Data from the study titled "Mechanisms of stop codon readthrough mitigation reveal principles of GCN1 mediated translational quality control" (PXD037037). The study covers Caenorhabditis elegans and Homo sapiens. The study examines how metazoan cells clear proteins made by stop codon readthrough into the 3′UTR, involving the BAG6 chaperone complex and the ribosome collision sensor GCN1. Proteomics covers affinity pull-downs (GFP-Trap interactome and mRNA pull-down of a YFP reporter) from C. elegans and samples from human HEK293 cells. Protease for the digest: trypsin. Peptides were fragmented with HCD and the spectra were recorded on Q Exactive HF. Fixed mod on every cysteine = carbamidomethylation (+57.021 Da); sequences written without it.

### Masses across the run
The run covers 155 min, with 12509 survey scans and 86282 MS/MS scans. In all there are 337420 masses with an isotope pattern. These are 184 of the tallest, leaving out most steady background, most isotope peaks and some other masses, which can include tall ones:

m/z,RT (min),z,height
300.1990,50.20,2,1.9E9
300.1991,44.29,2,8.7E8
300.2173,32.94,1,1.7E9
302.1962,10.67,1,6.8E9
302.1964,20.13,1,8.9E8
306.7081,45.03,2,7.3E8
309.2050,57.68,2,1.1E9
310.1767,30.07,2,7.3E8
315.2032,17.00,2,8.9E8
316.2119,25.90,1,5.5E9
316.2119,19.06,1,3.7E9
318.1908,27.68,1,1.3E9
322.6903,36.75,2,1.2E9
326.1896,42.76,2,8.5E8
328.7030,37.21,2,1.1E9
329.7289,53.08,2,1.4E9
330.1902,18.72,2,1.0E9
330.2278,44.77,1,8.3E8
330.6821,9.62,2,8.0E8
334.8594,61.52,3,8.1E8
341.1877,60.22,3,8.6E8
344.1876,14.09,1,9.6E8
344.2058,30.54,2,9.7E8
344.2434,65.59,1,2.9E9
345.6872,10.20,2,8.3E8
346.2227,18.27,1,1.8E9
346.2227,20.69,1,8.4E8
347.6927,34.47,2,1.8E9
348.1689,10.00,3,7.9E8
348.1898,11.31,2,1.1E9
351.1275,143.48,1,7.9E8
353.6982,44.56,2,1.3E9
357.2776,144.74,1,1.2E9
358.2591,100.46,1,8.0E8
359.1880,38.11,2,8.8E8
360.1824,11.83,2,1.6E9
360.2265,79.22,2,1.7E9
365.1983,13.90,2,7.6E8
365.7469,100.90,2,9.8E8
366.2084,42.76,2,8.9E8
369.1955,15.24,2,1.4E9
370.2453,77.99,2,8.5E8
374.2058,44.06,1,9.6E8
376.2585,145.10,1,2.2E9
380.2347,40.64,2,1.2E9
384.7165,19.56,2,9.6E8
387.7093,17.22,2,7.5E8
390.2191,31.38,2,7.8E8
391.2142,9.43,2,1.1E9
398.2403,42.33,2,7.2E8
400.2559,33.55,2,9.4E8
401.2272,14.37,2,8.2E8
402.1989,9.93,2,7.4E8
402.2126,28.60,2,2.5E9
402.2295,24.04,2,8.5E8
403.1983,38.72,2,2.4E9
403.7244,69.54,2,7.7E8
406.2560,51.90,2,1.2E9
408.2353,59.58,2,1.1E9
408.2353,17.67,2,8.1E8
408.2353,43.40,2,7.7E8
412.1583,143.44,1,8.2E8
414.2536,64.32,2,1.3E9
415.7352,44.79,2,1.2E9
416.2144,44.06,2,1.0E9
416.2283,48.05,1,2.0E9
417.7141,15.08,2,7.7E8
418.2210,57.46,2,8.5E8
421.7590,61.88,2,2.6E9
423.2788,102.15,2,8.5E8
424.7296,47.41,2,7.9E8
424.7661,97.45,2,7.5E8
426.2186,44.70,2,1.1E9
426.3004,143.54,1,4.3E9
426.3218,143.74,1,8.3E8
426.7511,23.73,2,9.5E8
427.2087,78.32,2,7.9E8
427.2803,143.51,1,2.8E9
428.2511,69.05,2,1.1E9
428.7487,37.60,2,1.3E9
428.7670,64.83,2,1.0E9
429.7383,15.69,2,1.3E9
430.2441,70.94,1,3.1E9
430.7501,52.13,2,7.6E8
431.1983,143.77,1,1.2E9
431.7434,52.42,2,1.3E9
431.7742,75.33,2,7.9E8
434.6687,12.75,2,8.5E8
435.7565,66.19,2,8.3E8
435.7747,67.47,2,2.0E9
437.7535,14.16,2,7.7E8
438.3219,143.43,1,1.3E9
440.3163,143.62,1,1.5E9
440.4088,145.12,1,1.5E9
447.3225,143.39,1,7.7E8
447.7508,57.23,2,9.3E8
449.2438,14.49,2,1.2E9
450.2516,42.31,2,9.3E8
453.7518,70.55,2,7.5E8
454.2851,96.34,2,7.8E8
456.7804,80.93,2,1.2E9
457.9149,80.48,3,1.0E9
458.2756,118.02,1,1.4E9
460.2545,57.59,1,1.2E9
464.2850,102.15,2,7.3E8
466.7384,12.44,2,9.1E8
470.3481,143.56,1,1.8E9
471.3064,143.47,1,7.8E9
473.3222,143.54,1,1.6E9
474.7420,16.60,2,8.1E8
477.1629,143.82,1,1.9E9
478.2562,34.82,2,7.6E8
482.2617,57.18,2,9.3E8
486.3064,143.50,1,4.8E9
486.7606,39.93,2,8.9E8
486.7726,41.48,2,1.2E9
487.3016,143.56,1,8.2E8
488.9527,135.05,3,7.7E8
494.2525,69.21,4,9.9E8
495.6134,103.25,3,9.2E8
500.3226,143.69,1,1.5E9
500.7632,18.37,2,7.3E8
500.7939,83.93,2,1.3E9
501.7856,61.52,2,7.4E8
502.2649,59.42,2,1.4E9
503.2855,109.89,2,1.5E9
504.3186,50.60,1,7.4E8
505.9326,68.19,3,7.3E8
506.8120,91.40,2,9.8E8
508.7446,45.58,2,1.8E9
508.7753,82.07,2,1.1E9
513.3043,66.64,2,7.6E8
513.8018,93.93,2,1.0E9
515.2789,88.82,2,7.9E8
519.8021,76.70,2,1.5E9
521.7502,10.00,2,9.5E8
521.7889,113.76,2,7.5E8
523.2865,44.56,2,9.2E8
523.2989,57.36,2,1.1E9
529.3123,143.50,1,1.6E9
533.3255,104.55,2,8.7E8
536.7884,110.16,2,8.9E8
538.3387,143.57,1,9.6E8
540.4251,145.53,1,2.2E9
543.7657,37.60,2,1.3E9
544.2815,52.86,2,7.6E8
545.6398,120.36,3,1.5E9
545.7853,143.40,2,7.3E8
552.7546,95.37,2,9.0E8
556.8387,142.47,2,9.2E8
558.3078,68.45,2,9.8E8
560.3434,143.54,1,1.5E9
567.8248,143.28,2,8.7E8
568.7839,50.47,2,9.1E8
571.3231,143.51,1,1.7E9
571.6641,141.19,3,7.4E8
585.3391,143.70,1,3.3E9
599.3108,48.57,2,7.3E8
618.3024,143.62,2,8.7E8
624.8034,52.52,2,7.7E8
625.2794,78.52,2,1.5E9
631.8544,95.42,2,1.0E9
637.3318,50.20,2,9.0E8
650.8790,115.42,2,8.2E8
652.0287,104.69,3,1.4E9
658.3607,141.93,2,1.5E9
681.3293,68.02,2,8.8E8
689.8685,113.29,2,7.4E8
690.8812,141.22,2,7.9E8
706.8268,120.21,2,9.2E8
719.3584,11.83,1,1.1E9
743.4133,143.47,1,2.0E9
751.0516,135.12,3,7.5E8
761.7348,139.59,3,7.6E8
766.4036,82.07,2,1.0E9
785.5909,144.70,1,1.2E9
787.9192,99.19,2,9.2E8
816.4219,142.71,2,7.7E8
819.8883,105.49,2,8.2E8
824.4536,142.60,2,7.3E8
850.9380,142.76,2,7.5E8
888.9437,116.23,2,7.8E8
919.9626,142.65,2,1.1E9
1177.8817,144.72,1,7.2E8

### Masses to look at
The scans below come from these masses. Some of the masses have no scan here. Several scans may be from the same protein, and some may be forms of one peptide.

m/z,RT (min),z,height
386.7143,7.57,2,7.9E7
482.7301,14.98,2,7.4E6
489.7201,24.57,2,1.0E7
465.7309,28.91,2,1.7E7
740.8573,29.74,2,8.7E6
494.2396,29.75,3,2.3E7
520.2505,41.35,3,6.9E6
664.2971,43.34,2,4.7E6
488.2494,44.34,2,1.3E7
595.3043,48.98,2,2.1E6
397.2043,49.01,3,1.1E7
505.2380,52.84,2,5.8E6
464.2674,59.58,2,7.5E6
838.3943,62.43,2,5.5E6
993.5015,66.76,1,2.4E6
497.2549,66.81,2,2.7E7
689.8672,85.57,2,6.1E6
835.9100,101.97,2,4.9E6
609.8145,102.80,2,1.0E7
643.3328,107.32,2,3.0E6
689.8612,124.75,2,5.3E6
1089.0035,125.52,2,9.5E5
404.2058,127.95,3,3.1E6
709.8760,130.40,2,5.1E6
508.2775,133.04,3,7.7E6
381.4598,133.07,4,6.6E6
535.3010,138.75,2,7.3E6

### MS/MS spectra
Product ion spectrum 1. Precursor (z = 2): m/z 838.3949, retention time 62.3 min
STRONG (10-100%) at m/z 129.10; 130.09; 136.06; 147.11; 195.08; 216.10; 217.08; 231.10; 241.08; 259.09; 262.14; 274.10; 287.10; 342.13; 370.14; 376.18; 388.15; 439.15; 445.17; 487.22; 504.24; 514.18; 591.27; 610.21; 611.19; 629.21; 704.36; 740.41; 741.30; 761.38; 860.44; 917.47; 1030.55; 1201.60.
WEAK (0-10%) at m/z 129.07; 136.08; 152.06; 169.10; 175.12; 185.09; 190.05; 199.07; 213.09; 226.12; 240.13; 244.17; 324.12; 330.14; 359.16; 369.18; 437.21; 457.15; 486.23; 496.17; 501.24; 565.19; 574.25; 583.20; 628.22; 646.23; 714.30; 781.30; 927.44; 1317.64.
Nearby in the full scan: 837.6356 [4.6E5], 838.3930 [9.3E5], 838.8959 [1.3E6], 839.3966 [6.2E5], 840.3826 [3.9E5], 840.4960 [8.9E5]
Peaks accounted for:
* 147.11 = y1 +K
* 262.14 = y2 +D
* 376.18 = y3 +N
* 504.24 = y4 +Q
* 591.27 = y5 +S
* 704.36 = y6 +I
* 761.38 = y7 +G
* 860.44 = y8 +V
* 917.47 = y9 +G
* 1030.55 = y10 +I
* 259.09 = b2 +EE
* 646.23 = b6
* 129.10 = y1-18
* 130.09 = y1-17
* 359.16 = y3-17
* 486.23 = y4-18
* 487.22 = y4-17
* 574.25 = y5-17
* 241.08 = b2-18
* 342.13 = b3-18
* 457.15 = b4-18
* 514.18 = b5-18
* 628.22 = b6-18
* 629.21 = b6-17
* 741.30 = b7-18
* 231.10 = a2
* 199.07 = int(TD-18)
* 216.10 = int(SQ)
* 217.08 = int(TD)
* 274.10 = int(TDG)
* 287.10 = int(DGN)
* 330.14 = int(SQN)
* 388.15 = int(TDGN)
* 445.17 = int(SQND)
Hits:
1) EETDGNIGVGISQNDK [0.99]
Source protein: Laminin-like protein epi-1 (epi-1, Q21313)

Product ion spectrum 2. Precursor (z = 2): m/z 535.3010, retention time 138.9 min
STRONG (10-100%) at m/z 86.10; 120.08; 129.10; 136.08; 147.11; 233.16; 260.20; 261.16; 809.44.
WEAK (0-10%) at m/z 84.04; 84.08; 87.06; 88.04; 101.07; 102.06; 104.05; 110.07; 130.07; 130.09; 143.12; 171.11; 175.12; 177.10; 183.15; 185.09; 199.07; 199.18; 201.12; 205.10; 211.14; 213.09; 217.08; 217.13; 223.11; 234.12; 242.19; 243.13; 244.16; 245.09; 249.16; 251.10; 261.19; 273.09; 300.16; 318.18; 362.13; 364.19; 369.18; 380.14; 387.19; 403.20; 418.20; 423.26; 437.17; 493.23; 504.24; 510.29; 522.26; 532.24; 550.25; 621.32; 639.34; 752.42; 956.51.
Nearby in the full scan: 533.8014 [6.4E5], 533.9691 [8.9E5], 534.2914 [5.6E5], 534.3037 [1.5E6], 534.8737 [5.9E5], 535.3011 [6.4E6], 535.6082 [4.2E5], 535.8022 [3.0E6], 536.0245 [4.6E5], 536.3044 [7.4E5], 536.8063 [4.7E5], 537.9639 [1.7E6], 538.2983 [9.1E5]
Peaks accounted for:
* 147.11 = y1 +K
* 260.20 = y2 +L
* 423.26 = y3 +Y
* 510.29 = y4 +S
* 639.34 = y5 +E
* 752.42 = y6 +I
* 809.44 = y7 +G
* 956.51 = y8 +F
* 261.16 = b2 +LF
* 318.18 = b3 +G
* 129.10 = y1-18
* 130.09 = y1-17
* 242.19 = y2-18
* 621.32 = y5-18
* 233.16 = a2
* 143.12 = int(GI-28)
* 171.11 = int(GI)
* 177.10 = int(FG-28)
* 199.07 = int(ES-18)
* 205.10 = int(FG)
* 217.08 = int(ES)
* 223.11 = int(SY-28)
* 243.13 = int(IE)
* 251.10 = int(SY)
* 300.16 = int(GIE)
* 362.13 = int(ESY-18)
* 364.19 = int(SYL)
* 380.14 = int(ESY)
* 387.19 = int(GIES)
* 493.23 = int(IESY)
* 84.04 = E-18 immonium
* 84.08 = K-17 immonium
* 86.10 = L/I immonium
* 102.06 = E immonium
* 120.08 = F immonium
* 136.08 = Y immonium
Hits:
1) LFGIESYLK [0.99]
Source protein: FAD/NAD(P)-binding domain-containing protein (sqrd-1, O62133)

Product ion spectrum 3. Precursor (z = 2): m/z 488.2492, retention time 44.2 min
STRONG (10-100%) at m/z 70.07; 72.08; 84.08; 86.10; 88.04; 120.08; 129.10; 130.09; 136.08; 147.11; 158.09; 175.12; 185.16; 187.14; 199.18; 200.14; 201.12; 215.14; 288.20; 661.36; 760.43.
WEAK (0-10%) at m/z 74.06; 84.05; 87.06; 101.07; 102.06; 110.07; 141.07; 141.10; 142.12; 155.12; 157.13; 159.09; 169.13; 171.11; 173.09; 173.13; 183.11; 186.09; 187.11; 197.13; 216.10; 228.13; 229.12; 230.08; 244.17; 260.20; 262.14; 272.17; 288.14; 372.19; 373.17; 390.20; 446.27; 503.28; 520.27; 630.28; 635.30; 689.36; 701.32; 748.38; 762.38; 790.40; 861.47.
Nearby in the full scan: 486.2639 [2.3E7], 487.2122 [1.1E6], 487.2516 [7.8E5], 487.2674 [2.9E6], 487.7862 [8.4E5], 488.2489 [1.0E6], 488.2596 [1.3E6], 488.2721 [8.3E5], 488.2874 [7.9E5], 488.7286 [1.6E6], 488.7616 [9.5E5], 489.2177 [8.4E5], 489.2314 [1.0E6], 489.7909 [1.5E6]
Peaks accounted for:
* 147.11 = y1 +K
* 262.14 = y2 +D
* 390.20 = y3 +Q
* 503.28 = y4 +I
* 689.36 = y5 +W
* 790.40 = y6 +T
* 186.09 = b2 +NA
* 129.10 = y1-18
* 130.09 = y1-17
* 372.19 = y3-18
* 373.17 = y3-17
* 87.06 = a1
* 158.09 = a2
* 74.06 = T immonium
* 84.05 = Q-17 immonium
* 84.08 = K-17 immonium
* 86.10 = L/I immonium
* 88.04 = D immonium
* 101.07 = Q immonium
* 159.09 = W immonium
Hits:
1) NATWIQDK [0.99]
Source protein: FAD/NAD(P)-binding domain-containing protein (sqrd-1, O62133)
Probably mixed in: NLLDTANSK [z=2] - b2 228.13, y5 520.27, y6 635.30, y7 748.38, y8 861.47

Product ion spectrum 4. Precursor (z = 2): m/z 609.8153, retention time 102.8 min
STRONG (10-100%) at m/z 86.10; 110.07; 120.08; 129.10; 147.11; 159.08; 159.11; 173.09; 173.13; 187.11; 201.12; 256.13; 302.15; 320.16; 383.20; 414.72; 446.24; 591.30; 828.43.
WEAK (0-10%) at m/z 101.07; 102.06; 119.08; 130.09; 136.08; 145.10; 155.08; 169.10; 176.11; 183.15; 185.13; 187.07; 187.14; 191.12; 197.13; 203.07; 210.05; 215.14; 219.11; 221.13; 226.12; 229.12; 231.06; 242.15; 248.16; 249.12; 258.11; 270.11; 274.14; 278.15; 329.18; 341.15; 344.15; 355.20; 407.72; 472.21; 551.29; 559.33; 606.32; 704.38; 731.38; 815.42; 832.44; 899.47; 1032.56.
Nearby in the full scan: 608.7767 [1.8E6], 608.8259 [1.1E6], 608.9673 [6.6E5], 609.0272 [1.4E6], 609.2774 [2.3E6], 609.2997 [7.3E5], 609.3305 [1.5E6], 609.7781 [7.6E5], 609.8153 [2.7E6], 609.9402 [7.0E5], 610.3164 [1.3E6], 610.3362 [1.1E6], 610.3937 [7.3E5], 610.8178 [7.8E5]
Peaks accounted for:
* 147.11 = y1 +K
* 278.15 = y2 +M
* 446.24 = y4 +PA
* 559.33 = y5 +L
* 731.38 = y7 +GD
* 828.43 = y8 +P
* 414.72 = y8(2+)
* 899.47 = y9 +A
* 173.09 = b2 +AT
* 320.16 = b3 +F
* 129.10 = y1-18
* 130.09 = y1-17
* 155.08 = b2-18
* 302.15 = b3-18
* 145.10 = a2
* 169.10 = int(AP)
* 191.12 = int(FA-28)
* 201.12 = int(DL-28)
* 219.11 = int(FA)
* 221.13 = int(TF-28)
* 226.12 = int(APG)
* 229.12 = int(DL)
* 249.12 = int(TF)
* 270.11 = int(PGD)
* 341.15 = int(APGD)
* 86.10 = L/I immonium
* 120.08 = F immonium
Hits:
1) ATFAPGDLPAMK [0.99]
Source protein: Laminin-like protein epi-1 (epi-1, Q21313)
Probably mixed in: SVSIQLDDITK [z=2] - b2 187.11, y2 248.16, b3 274.14, y5 591.30, y6 704.38, y7 832.44, y9 1032.56

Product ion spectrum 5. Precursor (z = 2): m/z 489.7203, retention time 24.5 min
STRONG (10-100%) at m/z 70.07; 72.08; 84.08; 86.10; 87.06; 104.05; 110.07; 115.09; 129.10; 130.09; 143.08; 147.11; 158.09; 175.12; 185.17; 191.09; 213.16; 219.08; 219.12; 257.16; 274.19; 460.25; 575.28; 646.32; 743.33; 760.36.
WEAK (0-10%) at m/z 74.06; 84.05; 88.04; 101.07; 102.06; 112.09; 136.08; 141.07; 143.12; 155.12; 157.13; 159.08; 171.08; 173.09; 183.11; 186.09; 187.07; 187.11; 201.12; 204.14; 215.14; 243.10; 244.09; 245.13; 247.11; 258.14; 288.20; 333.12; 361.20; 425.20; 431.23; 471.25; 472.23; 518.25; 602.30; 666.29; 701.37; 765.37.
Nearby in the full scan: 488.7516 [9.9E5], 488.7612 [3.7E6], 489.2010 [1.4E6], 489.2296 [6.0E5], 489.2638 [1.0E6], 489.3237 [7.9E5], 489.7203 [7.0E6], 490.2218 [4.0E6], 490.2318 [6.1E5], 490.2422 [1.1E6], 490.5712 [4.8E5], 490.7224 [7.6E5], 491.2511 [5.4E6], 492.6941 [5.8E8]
Peaks accounted for:
* 175.12 = y1 +R
* 274.19 = y2 +V
* 460.25 = y4 +AD
* 575.28 = y5 +D
* 646.32 = y6 +A
* 760.36 = y7 +N
* 219.08 = b2 +SM
* 333.12 = b3 +N
* 158.09 = y1-17
* 257.16 = y2-17
* 743.33 = y7-17
* 191.09 = a2
* 72.08 = V immonium
* 87.06 = N immonium
* 88.04 = D immonium
* 104.05 = M immonium
* 112.09 = R-17 immonium
Hits:
1) SMNADADVR [0.99]
Source protein: Laminin-like protein epi-1 (epi-1, Q21313)

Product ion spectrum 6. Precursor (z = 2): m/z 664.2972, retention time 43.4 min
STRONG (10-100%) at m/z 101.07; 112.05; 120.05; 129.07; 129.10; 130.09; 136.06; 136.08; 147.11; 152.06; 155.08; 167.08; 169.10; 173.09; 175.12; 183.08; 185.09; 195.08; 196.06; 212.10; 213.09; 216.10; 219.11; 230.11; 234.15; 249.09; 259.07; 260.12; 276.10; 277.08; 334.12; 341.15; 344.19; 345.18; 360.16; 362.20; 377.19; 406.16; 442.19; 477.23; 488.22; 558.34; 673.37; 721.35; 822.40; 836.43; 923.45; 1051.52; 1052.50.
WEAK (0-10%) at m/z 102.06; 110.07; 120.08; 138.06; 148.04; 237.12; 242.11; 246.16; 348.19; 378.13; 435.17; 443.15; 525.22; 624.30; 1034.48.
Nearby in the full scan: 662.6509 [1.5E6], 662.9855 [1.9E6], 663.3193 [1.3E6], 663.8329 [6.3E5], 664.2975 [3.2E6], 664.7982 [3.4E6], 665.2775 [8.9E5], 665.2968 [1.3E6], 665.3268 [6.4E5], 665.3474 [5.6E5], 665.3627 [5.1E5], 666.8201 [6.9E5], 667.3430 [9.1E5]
Peaks accounted for:
* 147.11 = y1 +K
* 234.15 = y2 +S
* 362.20 = y3 +Q
* 477.23 = y4 +D
* 624.30 = y5 +F
* 721.35 = y6 +P
* 822.40 = y7 +T
* 923.45 = y8 +T
* 1052.50 = y9 +E
* 129.07 = b2 +GA
* 276.10 = b3 +M(+15.99)
* 129.10 = y1-18
* 130.09 = y1-17
* 344.19 = y3-18
* 345.18 = y3-17
* 1034.48 = y9-18
* 212.10 = b3-64
* 341.15 = b4-64
* 442.19 = b5-64
* 101.07 = a2
* 378.13 = int(M(+15.99)ET)
* 488.22 = int(PFDQ)
* 102.06 = E immonium
* 120.08 = F immonium
Hits:
1) GAM(+15.99)ETTPFDQSK [0.99]
Source protein: FAD/NAD(P)-binding domain-containing protein (sqrd-1, O62133)

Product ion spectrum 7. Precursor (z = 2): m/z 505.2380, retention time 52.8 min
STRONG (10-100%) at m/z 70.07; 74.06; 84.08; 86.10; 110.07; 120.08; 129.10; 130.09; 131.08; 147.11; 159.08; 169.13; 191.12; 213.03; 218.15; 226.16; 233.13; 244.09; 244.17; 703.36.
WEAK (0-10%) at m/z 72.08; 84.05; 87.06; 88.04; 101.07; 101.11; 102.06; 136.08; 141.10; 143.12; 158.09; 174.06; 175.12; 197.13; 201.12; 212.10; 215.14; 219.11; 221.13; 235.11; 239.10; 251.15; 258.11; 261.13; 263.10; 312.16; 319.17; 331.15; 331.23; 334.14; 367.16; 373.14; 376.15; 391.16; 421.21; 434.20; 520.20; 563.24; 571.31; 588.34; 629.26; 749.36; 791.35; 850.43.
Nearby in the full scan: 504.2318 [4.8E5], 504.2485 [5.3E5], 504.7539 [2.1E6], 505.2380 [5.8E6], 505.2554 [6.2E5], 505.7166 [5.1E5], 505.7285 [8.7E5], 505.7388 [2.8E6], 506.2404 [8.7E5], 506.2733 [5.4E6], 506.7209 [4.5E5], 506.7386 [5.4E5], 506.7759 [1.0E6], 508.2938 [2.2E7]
Peaks accounted for:
* 147.11 = y1 +K
* 244.17 = y2 +P
* 261.13 = b2 +M(+15.99)L
* 376.15 = b3 +D
* 129.10 = y1-18
* 130.09 = y1-17
* 226.16 = y2-18
* 197.13 = b2-64
* 312.16 = b3-64
* 233.13 = a2
* 391.16 = int(DQF)
* 70.07 = P immonium
* 84.05 = Q-17 immonium
* 84.08 = K-17 immonium
* 86.10 = L/I immonium
* 88.04 = D immonium
* 101.07 = Q immonium
* 101.11 = K immonium
* 120.08 = F immonium
Hits:
1) M(+15.99)LDQFDPK [0.99]
Source protein: Failed axon connections homolog (faxc-2, Q9NAG5)

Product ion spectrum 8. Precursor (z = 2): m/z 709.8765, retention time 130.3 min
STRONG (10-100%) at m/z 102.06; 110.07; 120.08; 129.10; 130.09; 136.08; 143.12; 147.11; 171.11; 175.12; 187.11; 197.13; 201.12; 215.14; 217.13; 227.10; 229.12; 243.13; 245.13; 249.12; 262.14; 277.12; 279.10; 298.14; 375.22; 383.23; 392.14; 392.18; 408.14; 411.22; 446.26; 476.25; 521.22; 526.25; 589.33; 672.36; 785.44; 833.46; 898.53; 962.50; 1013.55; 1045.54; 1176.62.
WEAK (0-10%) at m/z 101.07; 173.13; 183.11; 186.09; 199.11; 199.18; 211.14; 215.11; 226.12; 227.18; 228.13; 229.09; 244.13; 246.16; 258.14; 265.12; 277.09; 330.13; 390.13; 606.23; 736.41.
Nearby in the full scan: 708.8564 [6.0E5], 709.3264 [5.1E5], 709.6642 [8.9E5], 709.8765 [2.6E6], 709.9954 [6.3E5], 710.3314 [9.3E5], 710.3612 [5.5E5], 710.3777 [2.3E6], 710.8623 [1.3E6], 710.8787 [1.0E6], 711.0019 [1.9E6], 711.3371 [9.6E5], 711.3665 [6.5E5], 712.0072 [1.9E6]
Peaks accounted for:
* 147.11 = y1 +K
* 262.14 = y2 +D
* 375.22 = y3 +I
* 446.26 = y4 +A
* 672.36 = y6 +PE
* 785.44 = y7 +L
* 898.53 = y8 +I
* 1013.55 = y9 +D
* 1176.62 = y10 +Y
* 243.13 = b2 +IE
* 521.22 = b4 +YD
* 129.10 = y1-18
* 130.09 = y1-17
* 244.13 = y2-18
* 215.14 = a2
* 199.11 = int(PE-28)
* 199.18 = int(IL-28)
* 201.12 = int(DI-28)
* 211.14 = int(LP)
* 227.10 = int(PE)
* 227.18 = int(IL)
* 229.12 = int(DI)
* 279.10 = int(YD)
* 298.14 = int(PEA)
* 390.13 = int(EYD-18)
* 392.18 = int(YDI)
* 408.14 = int(EYD)
* 411.22 = int(LPEA)
* 526.25 = int(PEAID)
* 102.06 = E immonium
* 136.08 = Y immonium
Hits:
1) IEYDILPEAIDK [0.99]
Source protein: Laminin-like protein epi-1 (epi-1, Q21313)
Probably mixed in: FEDVDINNAM(+15.99)EPFLTAER [z=3] - y1 175.12, b2 277.12, b3 392.14, y4 476.25, y5 589.33, y7 833.46, y8 962.50

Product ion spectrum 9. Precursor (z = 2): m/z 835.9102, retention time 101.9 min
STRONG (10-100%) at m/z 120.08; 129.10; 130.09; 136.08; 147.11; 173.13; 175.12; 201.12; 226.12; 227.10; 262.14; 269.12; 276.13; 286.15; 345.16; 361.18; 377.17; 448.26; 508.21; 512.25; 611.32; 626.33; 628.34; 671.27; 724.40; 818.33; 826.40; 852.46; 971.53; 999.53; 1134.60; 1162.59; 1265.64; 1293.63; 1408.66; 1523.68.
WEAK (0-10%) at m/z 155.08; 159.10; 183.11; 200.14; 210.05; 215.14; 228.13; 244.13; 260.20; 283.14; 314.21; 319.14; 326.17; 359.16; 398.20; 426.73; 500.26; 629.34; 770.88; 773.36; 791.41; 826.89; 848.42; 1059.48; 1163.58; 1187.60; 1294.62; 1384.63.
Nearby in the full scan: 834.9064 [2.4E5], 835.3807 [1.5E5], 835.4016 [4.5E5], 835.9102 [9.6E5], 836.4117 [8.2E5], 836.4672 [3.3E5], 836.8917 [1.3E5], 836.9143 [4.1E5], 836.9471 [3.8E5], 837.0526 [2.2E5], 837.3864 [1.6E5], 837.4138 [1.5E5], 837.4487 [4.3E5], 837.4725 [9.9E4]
Peaks accounted for:
* 147.11 = y1 +K
* 262.14 = y2 +D
* 377.17 = y3 +D
* 508.21 = y4 +M
* 671.27 = y5 +Y
* 818.33 = y6 +F
* 1059.48 = y8 +IQ
* 1384.63 = y11 +PEV
* 770.88 = y12(2+) +R
* 286.15 = b2 +ER
* 512.25 = b4 +PE
* 611.32 = b5 +V
* 724.40 = b6 +I
* 852.46 = b7 +Q
* 426.73 = b7(2+)
* 999.53 = b8 +F
* 500.26 = b8(2+)
* 1162.59 = b9 +Y
* 1293.63 = b10 +M
* 1408.66 = b11 +D
* 1523.68 = b12 +D
* 129.10 = y1-18
* 130.09 = y1-17
* 244.13 = y2-18
* 359.16 = y3-18
* 269.12 = b2-17
* 971.53 = a8
* 1134.60 = a9
* 1265.64 = a10
* 826.40 = parent-18(2+)
* 826.89 = parent-17(2+)
* 227.10 = int(PE)
* 276.13 = int(QF)
* 326.17 = int(PEV)
* 120.08 = F immonium
* 136.08 = Y immonium
Hits:
1) ERPEVIQFYMDDK picked at isotope +1 [0.90]
Source protein: Laminin-like protein epi-1 (epi-1, Q21313)

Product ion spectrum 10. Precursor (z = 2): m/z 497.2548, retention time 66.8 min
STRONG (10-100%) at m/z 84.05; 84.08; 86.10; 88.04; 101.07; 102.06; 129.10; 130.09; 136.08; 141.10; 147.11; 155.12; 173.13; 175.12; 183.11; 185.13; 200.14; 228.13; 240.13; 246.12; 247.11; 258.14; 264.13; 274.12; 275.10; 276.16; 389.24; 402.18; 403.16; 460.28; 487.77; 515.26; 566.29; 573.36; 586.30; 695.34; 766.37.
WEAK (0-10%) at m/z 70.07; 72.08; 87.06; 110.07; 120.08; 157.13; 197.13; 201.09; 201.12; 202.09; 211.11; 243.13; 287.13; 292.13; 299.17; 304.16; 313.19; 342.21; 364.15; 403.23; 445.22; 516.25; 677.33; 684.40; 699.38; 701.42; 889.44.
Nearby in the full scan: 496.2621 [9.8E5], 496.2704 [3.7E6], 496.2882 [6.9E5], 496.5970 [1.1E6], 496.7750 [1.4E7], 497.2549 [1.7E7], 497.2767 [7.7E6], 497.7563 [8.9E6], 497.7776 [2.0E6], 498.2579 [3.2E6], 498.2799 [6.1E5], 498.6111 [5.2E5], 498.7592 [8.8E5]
Peaks accounted for:
* 175.12 = y1 +R
* 304.16 = y2 +E
* 403.23 = y3 +V
* 566.29 = y4 +Y
* 695.34 = y5 +E
* 766.37 = y6 +A
* 228.13 = b2 +NL
* 299.17 = b3 +A
* 287.13 = y2-17
* 677.33 = y5-18
* 211.11 = b2-17
* 87.06 = a1
* 200.14 = a2
* 364.15 = int(AEY)
* 72.08 = V immonium
* 84.05 = E-18 immonium
* 86.10 = L/I immonium
* 102.06 = E immonium
* 136.08 = Y immonium
Hits:
1) NLAEYVER [0.99]
Source protein: Failed axon connections homolog (faxc-2, Q9NAG5)

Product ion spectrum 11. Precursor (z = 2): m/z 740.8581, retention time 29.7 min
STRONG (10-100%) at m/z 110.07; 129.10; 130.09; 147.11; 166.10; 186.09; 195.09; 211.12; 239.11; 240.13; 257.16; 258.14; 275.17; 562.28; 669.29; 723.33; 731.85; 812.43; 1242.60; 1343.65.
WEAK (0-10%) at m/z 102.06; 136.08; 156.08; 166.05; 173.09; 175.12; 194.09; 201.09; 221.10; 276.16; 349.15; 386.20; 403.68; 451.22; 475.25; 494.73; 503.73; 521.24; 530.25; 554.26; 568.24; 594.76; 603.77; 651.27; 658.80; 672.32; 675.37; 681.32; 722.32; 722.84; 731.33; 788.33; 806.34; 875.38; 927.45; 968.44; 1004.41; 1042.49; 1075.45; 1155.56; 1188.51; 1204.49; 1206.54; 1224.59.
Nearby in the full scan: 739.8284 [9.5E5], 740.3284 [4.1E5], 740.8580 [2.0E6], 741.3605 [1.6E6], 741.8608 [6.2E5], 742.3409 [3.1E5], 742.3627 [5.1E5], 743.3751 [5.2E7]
Peaks accounted for:
* 147.11 = y1 +K
* 275.17 = y2 +Q
* 475.25 = y4 +AE
* 562.28 = y5 +S
* 675.37 = y6 +L
* 812.43 = y7 +H
* 927.45 = y8 +D
* 1042.49 = y9 +D
* 1155.56 = y10 +L
* 1242.60 = y11 +S
* 1343.65 = y12 +T
* 672.32 = y12(2+)
* 239.11 = b2 +HT
* 554.26 = b5 +SLD
* 669.29 = b6 +D
* 806.34 = b7 +H
* 403.68 = b7(2+)
* 503.73 = b9(2+) +LS
* 1206.54 = b11 +AE
* 603.77 = b11(2+)
* 129.10 = y1-18
* 130.09 = y1-17
* 257.16 = y2-18
* 258.14 = y2-17
* 386.20 = y3-18
* 1224.59 = y11-18
* 221.10 = b2-18
* 651.27 = b6-18
* 788.33 = b7-18
* 451.22 = b8-18(2+)
* 494.73 = b9-18(2+)
* 530.25 = b10-18(2+)
* 594.76 = b11-18(2+)
* 658.80 = b12-18(2+)
* 211.12 = a2
* 731.85 = parent-18(2+)
* 173.09 = int(AE-28)
* 201.09 = int(AE)
* 102.06 = E immonium
* 110.07 = H immonium
Hits:
1) HTSLDDHLSAEQK [0.99]
Source protein: Failed axon connections homolog (faxc-2, Q9NAG5)

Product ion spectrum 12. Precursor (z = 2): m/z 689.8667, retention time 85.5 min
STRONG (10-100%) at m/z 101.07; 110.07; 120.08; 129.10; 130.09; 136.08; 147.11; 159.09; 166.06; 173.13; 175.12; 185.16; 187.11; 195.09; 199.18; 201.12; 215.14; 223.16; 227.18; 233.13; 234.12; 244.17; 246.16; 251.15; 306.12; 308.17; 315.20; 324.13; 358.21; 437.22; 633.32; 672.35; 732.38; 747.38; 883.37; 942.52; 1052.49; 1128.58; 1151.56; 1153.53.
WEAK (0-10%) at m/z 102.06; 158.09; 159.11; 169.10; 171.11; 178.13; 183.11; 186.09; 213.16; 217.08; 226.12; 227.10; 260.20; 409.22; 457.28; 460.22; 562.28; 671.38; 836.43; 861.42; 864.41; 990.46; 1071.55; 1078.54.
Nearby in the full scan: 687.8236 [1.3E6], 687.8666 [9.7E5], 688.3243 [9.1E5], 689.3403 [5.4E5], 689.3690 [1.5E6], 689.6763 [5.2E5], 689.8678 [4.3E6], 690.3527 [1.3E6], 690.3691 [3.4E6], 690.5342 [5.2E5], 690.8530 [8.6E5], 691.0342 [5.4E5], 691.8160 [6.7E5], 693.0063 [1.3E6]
Peaks accounted for:
* 175.12 = y1 +R
* 562.28 = y4 +WNS
* 732.38 = y6 +GL
* 942.52 = y8 +PI
* 1071.55 = y9 +E
* 1128.58 = y10 +G
* 633.32 = y11(2+) +H
* 251.15 = b2 +LH
* 308.17 = b3 +G
* 437.22 = b4 +E
* 158.09 = y1-17
* 223.16 = a2
* 409.22 = a4
* 306.12 = int(HGE-18)
* 324.13 = int(HGE)
* 102.06 = E immonium
* 110.07 = H immonium
* 159.09 = W immonium
Hits:
1) LHGEPIGLWNSR [0.99]
Source protein: Laminin-like protein epi-1 (epi-1, Q21313)

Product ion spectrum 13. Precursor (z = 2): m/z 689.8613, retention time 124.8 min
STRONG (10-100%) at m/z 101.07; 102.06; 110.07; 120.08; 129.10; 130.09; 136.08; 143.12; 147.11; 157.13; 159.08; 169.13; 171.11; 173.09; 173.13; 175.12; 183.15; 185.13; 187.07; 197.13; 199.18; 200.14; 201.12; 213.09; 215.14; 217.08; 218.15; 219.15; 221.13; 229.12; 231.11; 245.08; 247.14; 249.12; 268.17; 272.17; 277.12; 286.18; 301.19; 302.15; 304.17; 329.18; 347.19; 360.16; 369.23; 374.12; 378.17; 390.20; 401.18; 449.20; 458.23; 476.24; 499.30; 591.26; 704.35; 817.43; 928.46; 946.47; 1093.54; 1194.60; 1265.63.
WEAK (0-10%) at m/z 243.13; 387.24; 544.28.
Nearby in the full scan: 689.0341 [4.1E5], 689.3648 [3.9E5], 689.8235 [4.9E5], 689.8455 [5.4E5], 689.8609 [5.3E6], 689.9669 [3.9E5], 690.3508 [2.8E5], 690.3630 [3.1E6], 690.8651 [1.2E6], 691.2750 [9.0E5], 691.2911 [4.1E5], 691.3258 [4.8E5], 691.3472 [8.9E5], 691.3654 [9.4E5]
Peaks accounted for:
* 147.11 = y1 +K
* 218.15 = y2 +A
* 347.19 = y3 +E
* 476.24 = y4 +E
* 591.26 = y5 +D
* 704.35 = y6 +L
* 817.43 = y7 +L
* 946.47 = y8 +E
* 1093.54 = y9 +F
* 1194.60 = y10 +T
* 1265.63 = y11 +A
* 185.13 = b2 +IA
* 286.18 = b3 +T
* 129.10 = y1-18
* 130.09 = y1-17
* 200.14 = y2-18
* 201.12 = y2-17
* 329.18 = y3-18
* 458.23 = y4-18
* 928.46 = y8-18
* 268.17 = b3-18
* 544.28 = b5-18
* 157.13 = a2
* 173.09 = int(AT)
* 215.14 = int(EL-28)
* 217.08 = int(DE-28)
* 221.13 = int(TF-28)
* 229.12 = int(LD)
* 231.11 = int(TF-18)
* 243.13 = int(EL)
* 245.08 = int(DE)
* 249.12 = int(TF)
* 277.12 = int(FE)
* 360.16 = int(TFE-18)
* 374.12 = int(DEE)
* 378.17 = int(TFE)
* 390.20 = int(FEL)
* 449.20 = int(ATFE)
* 102.06 = E immonium
* 120.08 = F immonium
Hits:
1) IATFELLDEEAK [0.99]
Source protein: FAD/NAD(P)-binding domain-containing protein (sqrd-1, O62133)

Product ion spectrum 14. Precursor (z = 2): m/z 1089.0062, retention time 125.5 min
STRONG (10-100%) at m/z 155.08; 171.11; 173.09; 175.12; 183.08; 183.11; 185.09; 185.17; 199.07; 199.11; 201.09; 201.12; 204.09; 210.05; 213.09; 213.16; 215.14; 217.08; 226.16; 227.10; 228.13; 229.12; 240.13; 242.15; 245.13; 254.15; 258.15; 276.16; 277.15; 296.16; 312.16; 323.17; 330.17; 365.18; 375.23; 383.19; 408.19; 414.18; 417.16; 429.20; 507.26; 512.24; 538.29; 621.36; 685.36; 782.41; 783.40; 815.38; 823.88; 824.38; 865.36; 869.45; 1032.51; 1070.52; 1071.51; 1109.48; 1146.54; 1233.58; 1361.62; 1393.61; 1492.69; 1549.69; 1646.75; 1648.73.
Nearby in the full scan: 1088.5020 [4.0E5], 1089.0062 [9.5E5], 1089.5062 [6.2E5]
Peaks accounted for:
* 276.16 = y2 +EK
* 375.23 = y3 +V
* 538.29 = y4 +Y
* 685.36 = y5 +F
* 782.41 = y6 +P
* 869.45 = y7 +S
* 1032.51 = y8 +Y
* 1146.54 = y9 +N
* 1233.58 = y10 +S
* 1393.61 = y11 +C
* 1492.69 = y12 +V
* 1549.69 = y13 +G
* 1646.75 = y14 +P
* 823.88 = y14(2+)
* 201.09 = b2 +EA
* 429.20 = b4 +LD
* 258.15 = y2-18
* 183.08 = b2-18
* 296.16 = b3-18
* 512.24 = b5-18
* 173.09 = a2
* 155.08 = int(PG)
* 171.11 = int(TP-28)
* 185.09 = int(SP)
* 199.07 = int(DT-18)
* 199.11 = int(TP)
* 201.12 = int(LD-28)
* 217.08 = int(DT)
* 229.12 = int(LD)
* 245.13 = int(PF)
* 254.15 = int(PGV)
* 312.16 = int(LDT-18)
* 330.17 = int(LDT)
* 408.19 = int(PFY)
* 414.18 = int(PGVC)
* 507.26 = int(PFYV)
* 824.38 = y14(2+)+i
Hits:
1) EALDTPGVCSNYSPFYVEK picked at isotope +1 [0.99]
Source protein: FAD/NAD(P)-binding domain-containing protein (sqrd-1, O62133)

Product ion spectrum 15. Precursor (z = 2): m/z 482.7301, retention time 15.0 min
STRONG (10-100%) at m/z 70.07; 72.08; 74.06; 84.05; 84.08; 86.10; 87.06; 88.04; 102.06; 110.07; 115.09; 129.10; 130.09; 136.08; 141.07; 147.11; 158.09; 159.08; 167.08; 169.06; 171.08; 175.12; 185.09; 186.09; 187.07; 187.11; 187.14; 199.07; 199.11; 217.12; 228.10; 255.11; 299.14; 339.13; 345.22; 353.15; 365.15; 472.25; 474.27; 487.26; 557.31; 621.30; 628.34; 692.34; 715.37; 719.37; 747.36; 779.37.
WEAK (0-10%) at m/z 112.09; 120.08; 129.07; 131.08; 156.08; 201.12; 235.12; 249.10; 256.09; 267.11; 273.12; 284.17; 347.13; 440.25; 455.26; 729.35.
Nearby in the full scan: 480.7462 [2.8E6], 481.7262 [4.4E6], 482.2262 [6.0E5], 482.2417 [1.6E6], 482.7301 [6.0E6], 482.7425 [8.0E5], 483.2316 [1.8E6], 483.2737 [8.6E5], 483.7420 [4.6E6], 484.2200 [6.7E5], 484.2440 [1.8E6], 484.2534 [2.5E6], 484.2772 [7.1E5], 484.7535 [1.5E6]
Peaks accounted for:
* 175.12 = y1 +R
* 345.22 = y3 +GI
* 474.27 = y4 +E
* 621.30 = y5 +M(+15.99)
* 692.34 = y6 +A
* 779.37 = y7 +S
* 186.09 = b2 +AN
* 273.12 = b3 +S
* 557.31 = y5-64
* 628.34 = y6-64
* 715.37 = y7-64
* 169.06 = b2-17
* 255.11 = b3-18
* 256.09 = b3-17
* 158.09 = a2
* 84.05 = E-18 immonium
* 86.10 = L/I immonium
* 87.06 = N immonium
* 102.06 = E immonium
* 112.09 = R-17 immonium
Hits:
1) ANSAM(+15.99)EGIR [0.99]
Source protein: Laminin-like protein epi-1 (epi-1, Q21313)

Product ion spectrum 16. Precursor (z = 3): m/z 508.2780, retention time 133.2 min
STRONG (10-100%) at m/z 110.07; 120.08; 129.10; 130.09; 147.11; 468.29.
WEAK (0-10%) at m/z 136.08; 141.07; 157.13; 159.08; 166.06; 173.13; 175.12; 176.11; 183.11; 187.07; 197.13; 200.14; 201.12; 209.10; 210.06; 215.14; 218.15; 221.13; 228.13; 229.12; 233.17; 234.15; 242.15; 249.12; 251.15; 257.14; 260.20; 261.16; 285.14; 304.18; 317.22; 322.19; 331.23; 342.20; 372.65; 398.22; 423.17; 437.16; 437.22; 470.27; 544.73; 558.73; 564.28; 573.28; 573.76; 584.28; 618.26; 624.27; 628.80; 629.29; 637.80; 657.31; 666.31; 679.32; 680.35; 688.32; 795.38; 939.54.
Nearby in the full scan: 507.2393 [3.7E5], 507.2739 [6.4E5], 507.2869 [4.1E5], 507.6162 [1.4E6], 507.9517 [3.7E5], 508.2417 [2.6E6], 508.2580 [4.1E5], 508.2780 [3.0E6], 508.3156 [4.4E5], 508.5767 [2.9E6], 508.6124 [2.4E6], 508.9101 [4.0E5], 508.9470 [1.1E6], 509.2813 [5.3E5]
Peaks accounted for:
* 147.11 = y1 +K
* 260.20 = y2 +L
* 331.23 = y3 +A
* 468.29 = y4 +H
* 939.54 = y8
* 470.27 = y8(2+)
* 187.07 = b2 +DA
* 584.28 = b5 +IHF
* 795.38 = b7 +PN
* 129.10 = y1-18
* 130.09 = y1-17
* 680.35 = b12-17(2+)
* 159.08 = a2
* 209.10 = int(HA)
* 233.17 = int(FI-28)
* 251.15 = int(IH)
* 257.14 = int(HF-28)
* 261.16 = int(FI)
* 285.14 = int(HF)
* 322.19 = int(AIH)
* 398.22 = int(IHF)
* 110.07 = H immonium
* 120.08 = F immonium
Hits:
1) DAIHFPNFIHALK [0.99]
Source protein: Catalase-2 (ctl-1, O61235)

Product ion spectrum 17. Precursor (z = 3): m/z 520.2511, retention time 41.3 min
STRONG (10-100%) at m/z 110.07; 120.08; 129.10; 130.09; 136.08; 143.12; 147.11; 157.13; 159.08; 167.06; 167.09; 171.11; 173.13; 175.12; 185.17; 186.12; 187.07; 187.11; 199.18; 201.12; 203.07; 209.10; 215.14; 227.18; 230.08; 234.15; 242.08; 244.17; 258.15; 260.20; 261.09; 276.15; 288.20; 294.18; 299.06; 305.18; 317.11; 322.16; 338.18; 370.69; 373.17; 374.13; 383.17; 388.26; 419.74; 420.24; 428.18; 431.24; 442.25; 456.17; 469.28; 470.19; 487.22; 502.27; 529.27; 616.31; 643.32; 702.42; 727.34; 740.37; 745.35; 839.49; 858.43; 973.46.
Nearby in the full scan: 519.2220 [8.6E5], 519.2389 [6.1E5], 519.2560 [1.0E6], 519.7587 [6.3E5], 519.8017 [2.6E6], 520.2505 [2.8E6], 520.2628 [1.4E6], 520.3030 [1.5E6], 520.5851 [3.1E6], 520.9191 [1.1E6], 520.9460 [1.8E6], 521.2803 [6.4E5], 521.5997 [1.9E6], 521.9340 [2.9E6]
Peaks accounted for:
* 147.11 = y1 +K
* 234.15 = y2 +S
* 305.18 = y3 +A
* 442.25 = y4 +H
* 529.27 = y5 +S
* 616.31 = y6 +S
* 745.35 = y7 +E
* 858.43 = y8 +L
* 973.46 = y9 +D
* 171.11 = b2 +LG
* 258.15 = b3 +S
* 373.17 = b4 +D
* 487.22 = b5 +N
* 129.10 = y1-18
* 130.09 = y1-17
* 727.34 = y7-18
* 470.19 = b5-17
* 143.12 = a2
* 317.11 = int(SDN)
* 374.13 = int(GSDN)
* 383.17 = int(SSHA)
* 110.07 = H immonium
Hits:
1) LGSDNVDLESSHASK [0.99]
Source protein: Laminin-like protein epi-1 (epi-1, Q21313)

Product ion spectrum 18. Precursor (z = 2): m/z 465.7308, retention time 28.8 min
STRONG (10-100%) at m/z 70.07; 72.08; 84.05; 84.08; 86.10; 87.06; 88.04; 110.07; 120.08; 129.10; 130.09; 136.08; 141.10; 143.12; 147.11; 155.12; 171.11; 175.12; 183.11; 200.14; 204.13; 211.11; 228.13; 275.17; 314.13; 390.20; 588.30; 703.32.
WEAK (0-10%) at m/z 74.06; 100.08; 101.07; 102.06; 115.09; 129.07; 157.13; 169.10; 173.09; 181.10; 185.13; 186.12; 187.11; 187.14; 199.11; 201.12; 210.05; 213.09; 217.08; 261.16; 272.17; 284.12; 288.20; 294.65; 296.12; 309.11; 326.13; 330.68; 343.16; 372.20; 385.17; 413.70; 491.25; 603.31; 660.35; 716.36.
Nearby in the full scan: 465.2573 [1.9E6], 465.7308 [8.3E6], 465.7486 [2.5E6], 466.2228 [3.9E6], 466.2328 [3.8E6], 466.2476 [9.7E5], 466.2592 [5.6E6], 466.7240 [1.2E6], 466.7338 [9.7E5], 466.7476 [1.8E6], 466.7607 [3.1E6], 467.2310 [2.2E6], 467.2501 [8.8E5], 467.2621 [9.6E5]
Peaks accounted for:
* 147.11 = y1 +K
* 204.13 = y2 +G
* 275.17 = y3 +A
* 390.20 = y4 +D
* 491.25 = y5 +T
* 588.30 = y6 +P
* 294.65 = y6(2+)
* 703.32 = y7 +D
* 228.13 = b2 +NL
* 343.16 = b3 +D
* 129.10 = y1-18
* 130.09 = y1-17
* 186.12 = y2-18
* 187.11 = y2-17
* 211.11 = b2-17
* 326.13 = b3-17
* 87.06 = a1
* 200.14 = a2
* 101.07 = int(AG-28)
* 129.07 = int(AG)
* 171.11 = int(PT-28)
* 181.10 = int(PT-18)
* 199.11 = int(PT)
* 213.09 = int(DP)
* 217.08 = int(TD)
* 296.12 = int(DPT-18)
* 314.13 = int(DPT)
* 385.17 = int(PTDA)
* 70.07 = P immonium
* 74.06 = T immonium
* 84.08 = K-17 immonium
* 86.10 = L/I immonium
* 88.04 = D immonium
Hits:
1) NLDPTDAGK [0.99]
Source protein: Catalase-2 (ctl-1, O61235)

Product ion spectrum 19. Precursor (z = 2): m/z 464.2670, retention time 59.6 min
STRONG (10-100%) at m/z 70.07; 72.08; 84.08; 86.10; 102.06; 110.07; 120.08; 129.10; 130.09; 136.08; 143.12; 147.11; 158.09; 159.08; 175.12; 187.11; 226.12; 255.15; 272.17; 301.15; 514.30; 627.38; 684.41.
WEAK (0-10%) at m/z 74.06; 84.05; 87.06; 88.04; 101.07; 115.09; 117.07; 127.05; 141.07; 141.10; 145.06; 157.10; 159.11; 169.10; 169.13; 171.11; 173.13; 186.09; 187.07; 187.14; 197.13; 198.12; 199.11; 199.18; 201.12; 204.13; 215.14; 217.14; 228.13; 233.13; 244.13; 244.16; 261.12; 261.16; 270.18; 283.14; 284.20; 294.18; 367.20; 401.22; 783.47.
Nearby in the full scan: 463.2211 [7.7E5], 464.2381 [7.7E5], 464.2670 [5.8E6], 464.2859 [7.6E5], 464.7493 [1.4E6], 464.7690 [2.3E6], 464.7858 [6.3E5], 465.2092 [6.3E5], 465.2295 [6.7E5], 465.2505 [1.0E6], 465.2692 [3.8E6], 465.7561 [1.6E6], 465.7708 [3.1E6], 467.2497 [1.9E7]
Peaks accounted for:
* 175.12 = y1 +R
* 272.17 = y2 +P
* 401.22 = y3 +E
* 514.30 = y4 +I
* 627.38 = y5 +I
* 684.41 = y6 +G
* 783.47 = y7 +V
* 145.06 = b2 +GS
* 244.13 = b3 +V
* 301.15 = b4 +G
* 158.09 = y1-17
* 255.15 = y2-17
* 127.05 = b2-18
* 226.12 = b3-18
* 283.14 = b4-18
* 117.07 = a2
* 129.10 = int(VG-28)
* 143.12 = int(GI-28)
* 157.10 = int(VG)
* 159.11 = int(SV-28)
* 169.10 = int(SV-18)
* 171.11 = int(GI)
* 187.11 = int(SV)
* 270.18 = int(VGI)
* 70.07 = P immonium
* 72.08 = V immonium
* 84.05 = E-18 immonium
* 86.10 = L/I immonium
* 102.06 = E immonium
Hits:
1) GSVGIIEPR [0.99]
Source protein: FAD/NAD(P)-binding domain-containing protein (sqrd-1, O62133)

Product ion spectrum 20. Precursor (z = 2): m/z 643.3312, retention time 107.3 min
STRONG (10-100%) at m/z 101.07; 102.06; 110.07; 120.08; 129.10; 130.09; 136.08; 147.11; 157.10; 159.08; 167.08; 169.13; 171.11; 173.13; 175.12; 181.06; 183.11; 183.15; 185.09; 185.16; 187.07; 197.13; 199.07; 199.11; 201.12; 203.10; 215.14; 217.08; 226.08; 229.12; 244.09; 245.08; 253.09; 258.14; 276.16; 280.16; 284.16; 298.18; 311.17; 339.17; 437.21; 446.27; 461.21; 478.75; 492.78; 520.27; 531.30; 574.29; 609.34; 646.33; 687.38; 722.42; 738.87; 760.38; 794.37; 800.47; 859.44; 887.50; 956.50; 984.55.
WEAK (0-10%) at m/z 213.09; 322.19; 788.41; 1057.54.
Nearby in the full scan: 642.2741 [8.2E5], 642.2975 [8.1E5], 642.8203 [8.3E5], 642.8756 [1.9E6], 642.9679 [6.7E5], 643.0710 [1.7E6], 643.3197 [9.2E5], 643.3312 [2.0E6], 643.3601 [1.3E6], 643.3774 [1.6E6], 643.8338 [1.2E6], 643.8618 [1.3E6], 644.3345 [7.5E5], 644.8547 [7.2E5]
Peaks accounted for:
* 175.12 = y1 +R
* 531.30 = y4 +GLW
* 646.33 = y5 +D
* 760.38 = y6 +N
* 859.44 = y7 +V
* 956.50 = y8 +P
* 478.75 = y8(2+)
* 1057.54 = y9 +T
* 229.12 = b2 +LD
* 520.27 = y9-18(2+)
* 794.37 = b8-18
* 201.12 = a2
* 280.16 = int(TPV-18)
* 298.18 = int(TPV)
* 311.17 = int(PVN)
Hits:
1) LDTPVNDGLWR [0.99]
Source protein: Laminin-like protein epi-1 (epi-1, Q21313)

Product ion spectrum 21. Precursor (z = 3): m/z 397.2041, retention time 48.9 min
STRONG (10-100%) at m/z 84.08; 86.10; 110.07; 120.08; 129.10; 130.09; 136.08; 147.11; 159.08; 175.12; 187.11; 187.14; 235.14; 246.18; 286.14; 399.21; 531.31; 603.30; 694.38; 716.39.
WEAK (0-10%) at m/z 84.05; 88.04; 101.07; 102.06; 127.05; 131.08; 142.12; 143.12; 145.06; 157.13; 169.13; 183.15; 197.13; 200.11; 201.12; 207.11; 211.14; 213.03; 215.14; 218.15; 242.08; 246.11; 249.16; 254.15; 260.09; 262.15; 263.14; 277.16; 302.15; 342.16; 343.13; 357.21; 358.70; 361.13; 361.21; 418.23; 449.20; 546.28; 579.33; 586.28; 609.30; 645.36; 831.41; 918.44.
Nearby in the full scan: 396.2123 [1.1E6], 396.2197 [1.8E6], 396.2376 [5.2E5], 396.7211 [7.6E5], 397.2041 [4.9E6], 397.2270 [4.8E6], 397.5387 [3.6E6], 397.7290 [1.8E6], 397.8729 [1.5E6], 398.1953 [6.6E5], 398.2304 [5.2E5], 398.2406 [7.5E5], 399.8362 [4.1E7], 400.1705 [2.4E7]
Peaks accounted for:
* 175.12 = y1 +R
* 262.15 = y2 +S
* 399.21 = y3 +H
* 200.11 = y3(2+)
* 546.28 = y4 +F
* 603.30 = y5 +G
* 302.15 = y5(2+)
* 716.39 = y6 +I
* 358.70 = y6(2+)
* 831.41 = y7 +D
* 918.44 = y8 +S
* 215.14 = b2 +IT
* 197.13 = b2-18
* 254.15 = b3-18
* 187.14 = a2
* 127.05 = int(GS-18)
* 131.08 = int(TG-28)
* 145.06 = int(GS)
* 159.08 = int(TG)
* 242.08 = int(GSD-18)
* 246.11 = int(TGS)
* 260.09 = int(GSD)
* 286.14 = int(DIG)
* 342.16 = int(GFH)
* 361.13 = int(TGSD)
* 86.10 = L/I immonium
* 88.04 = D immonium
* 110.07 = H immonium
* 120.08 = F immonium
Hits:
1) ITGSDIGFHSR [0.99]
Source protein: Failed axon connections homolog (faxc-2, Q9NAG5)

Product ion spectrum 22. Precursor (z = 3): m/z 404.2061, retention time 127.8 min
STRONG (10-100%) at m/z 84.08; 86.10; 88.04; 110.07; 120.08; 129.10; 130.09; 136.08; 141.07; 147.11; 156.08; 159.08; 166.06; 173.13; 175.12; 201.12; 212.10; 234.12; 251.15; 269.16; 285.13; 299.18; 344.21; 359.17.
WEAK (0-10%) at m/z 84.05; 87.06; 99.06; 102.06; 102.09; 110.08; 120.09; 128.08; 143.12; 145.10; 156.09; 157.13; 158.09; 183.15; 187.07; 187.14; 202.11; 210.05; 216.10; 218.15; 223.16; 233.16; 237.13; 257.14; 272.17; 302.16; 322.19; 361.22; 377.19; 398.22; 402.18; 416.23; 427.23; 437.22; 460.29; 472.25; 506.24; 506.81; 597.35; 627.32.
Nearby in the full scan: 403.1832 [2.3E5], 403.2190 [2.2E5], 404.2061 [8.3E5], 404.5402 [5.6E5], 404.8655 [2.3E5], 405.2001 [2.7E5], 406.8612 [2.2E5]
Relative to scan 16, this peptide measures about 312.22 Da lighter. Shared peaks include scan 16's b2. Moved by the same mass: that scan's y4 to 156.08 (y1 here), y8 to 627.32 (y5 here).
Peaks accounted for:
* 156.08 = y1 +H
* 269.16 = y2 +I
* 416.23 = y3 +F
* 627.32 = y5 +PN
* 187.07 = b2 +DA
* 437.22 = b4 +IH
* 251.15 = y2-18
* 398.22 = y3-18
* 88.04 = a1
* 159.08 = a2
* 212.10 = int(PN)
* 257.14 = int(HF-28)
* 285.13 = int(HF)
* 322.19 = int(AIH)
* 359.17 = int(FPN)
* 472.25 = int(PNFI)
* 506.24 = int(FPNF)
* 86.10 = L/I immonium
* 87.06 = N immonium
* 110.07 = H immonium
* 120.08 = F immonium
Hits:
1) DAIHFPNFIH [0.99]
Source protein: Catalase-2 (ctl-1, O61235)

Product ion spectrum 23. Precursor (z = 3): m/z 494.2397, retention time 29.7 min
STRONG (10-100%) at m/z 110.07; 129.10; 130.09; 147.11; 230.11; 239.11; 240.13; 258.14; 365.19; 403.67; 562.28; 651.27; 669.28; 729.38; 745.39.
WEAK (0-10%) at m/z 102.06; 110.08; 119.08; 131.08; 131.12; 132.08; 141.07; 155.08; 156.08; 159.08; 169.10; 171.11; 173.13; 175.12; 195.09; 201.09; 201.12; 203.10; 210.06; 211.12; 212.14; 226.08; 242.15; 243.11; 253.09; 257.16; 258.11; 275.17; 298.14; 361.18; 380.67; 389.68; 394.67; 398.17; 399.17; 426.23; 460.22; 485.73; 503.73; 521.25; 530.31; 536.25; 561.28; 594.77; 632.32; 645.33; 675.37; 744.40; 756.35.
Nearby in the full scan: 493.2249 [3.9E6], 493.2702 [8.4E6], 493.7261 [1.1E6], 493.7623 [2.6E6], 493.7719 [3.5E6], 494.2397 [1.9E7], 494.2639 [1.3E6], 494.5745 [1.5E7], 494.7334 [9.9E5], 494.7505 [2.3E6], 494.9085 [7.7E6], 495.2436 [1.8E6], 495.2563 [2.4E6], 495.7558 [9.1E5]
The same neutral mass as scan 11, in a different charge state and at about the same time. Shared peaks include that scan's b2, b6, b7(2+), b9(2+), y1, y2, y5 and y6.
Peaks accounted for:
* 147.11 = y1 +K
* 275.17 = y2 +Q
* 562.28 = y5 +SAE
* 675.37 = y6 +L
* 239.11 = b2 +HT
* 669.28 = b6
* 403.67 = b7(2+) +H
* 460.22 = b8(2+) +L
* 503.73 = b9(2+) +S
* 129.10 = y1-18
* 130.09 = y1-17
* 257.16 = y2-18
* 258.14 = y2-17
* 536.25 = b5-18
* 651.27 = b6-18
* 394.67 = b7-18(2+)
* 594.77 = b11-18(2+)
* 211.12 = a2
* 131.08 = int(SA-28)
* 141.07 = int(SA-18)
* 159.08 = int(SA)
* 173.13 = int(SL-28)
* 201.09 = int(AE)
* 201.12 = int(SL)
* 253.09 = int(DH)
* 102.06 = E immonium
* 110.07 = H immonium
Hits:
1) HTSLDDHLSAEQK [0.99]
Source protein: Failed axon connections homolog (faxc-2, Q9NAG5)

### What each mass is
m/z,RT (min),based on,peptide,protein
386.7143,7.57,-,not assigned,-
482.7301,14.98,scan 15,ANSAM(+15.99)EGIR,epi-1
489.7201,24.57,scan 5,SMNADADVR,epi-1
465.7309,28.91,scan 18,NLDPTDAGK,ctl-1
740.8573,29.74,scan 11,HTSLDDHLSAEQK,faxc-2
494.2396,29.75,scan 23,HTSLDDHLSAEQK,faxc-2
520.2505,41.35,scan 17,LGSDNVDLESSHASK,epi-1
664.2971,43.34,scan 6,GAM(+15.99)ETTPFDQSK,sqrd-1
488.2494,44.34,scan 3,NATWIQDK,sqrd-1
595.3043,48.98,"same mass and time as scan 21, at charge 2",ITGSDIGFHSR,faxc-2
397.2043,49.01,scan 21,ITGSDIGFHSR,faxc-2
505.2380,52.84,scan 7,M(+15.99)LDQFDPK,faxc-2
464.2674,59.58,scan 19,GSVGIIEPR,sqrd-1
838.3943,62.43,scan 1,EETDGNIGVGISQNDK,epi-1
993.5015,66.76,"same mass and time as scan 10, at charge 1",NLAEYVER,faxc-2
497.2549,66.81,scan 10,NLAEYVER,faxc-2
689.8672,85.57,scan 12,LHGEPIGLWNSR,epi-1
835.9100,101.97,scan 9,ERPEVIQFYMDDK picked at isotope +1,epi-1
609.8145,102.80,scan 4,ATFAPGDLPAMK,epi-1
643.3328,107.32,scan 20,LDTPVNDGLWR,epi-1
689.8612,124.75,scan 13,IATFELLDEEAK,sqrd-1
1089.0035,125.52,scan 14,EALDTPGVCSNYSPFYVEK picked at isotope +1,sqrd-1
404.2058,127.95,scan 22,DAIHFPNFIH,ctl-1
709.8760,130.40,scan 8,IEYDILPEAIDK,epi-1
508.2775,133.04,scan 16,DAIHFPNFIHALK,ctl-1
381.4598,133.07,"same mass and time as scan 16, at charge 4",DAIHFPNFIHALK,ctl-1
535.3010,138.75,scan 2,LFGIESYLK,sqrd-1

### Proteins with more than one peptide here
- Scans 1, 4, 5, 8, 9, 12, 15, 17 and 20: 9 peptides of Laminin-like protein epi-1 (epi-1, Q21313). These scans cover residues 944-955, 1102-1117, 1321-1333, 1692-1700, 2624-2632, 2777-2787, 2863-2874, 3046-3060 and 3321-3332 of its 3672 residues.
- Scans 2, 3, 6, 13, 14 and 19: 6 peptides of FAD/NAD(P)-binding domain-containing protein (sqrd-1, O62133). These scans cover residues 37-45, 78-85, 127-145, 253-261, 289-300 and 418-429 of its 471 residues.
- Scans 7, 10, 11, 21 and 23: 4 peptides of Failed axon connections homolog (faxc-2, Q9NAG5). These scans cover residues 133-145, 174-181, 206-216 and 278-285 of its 321 residues.
- Scans 16, 18 and 22: 3 peptides of Catalase-2 (ctl-1, O61235). These scans cover residues 153-165 and 240-248 of its 497 residues.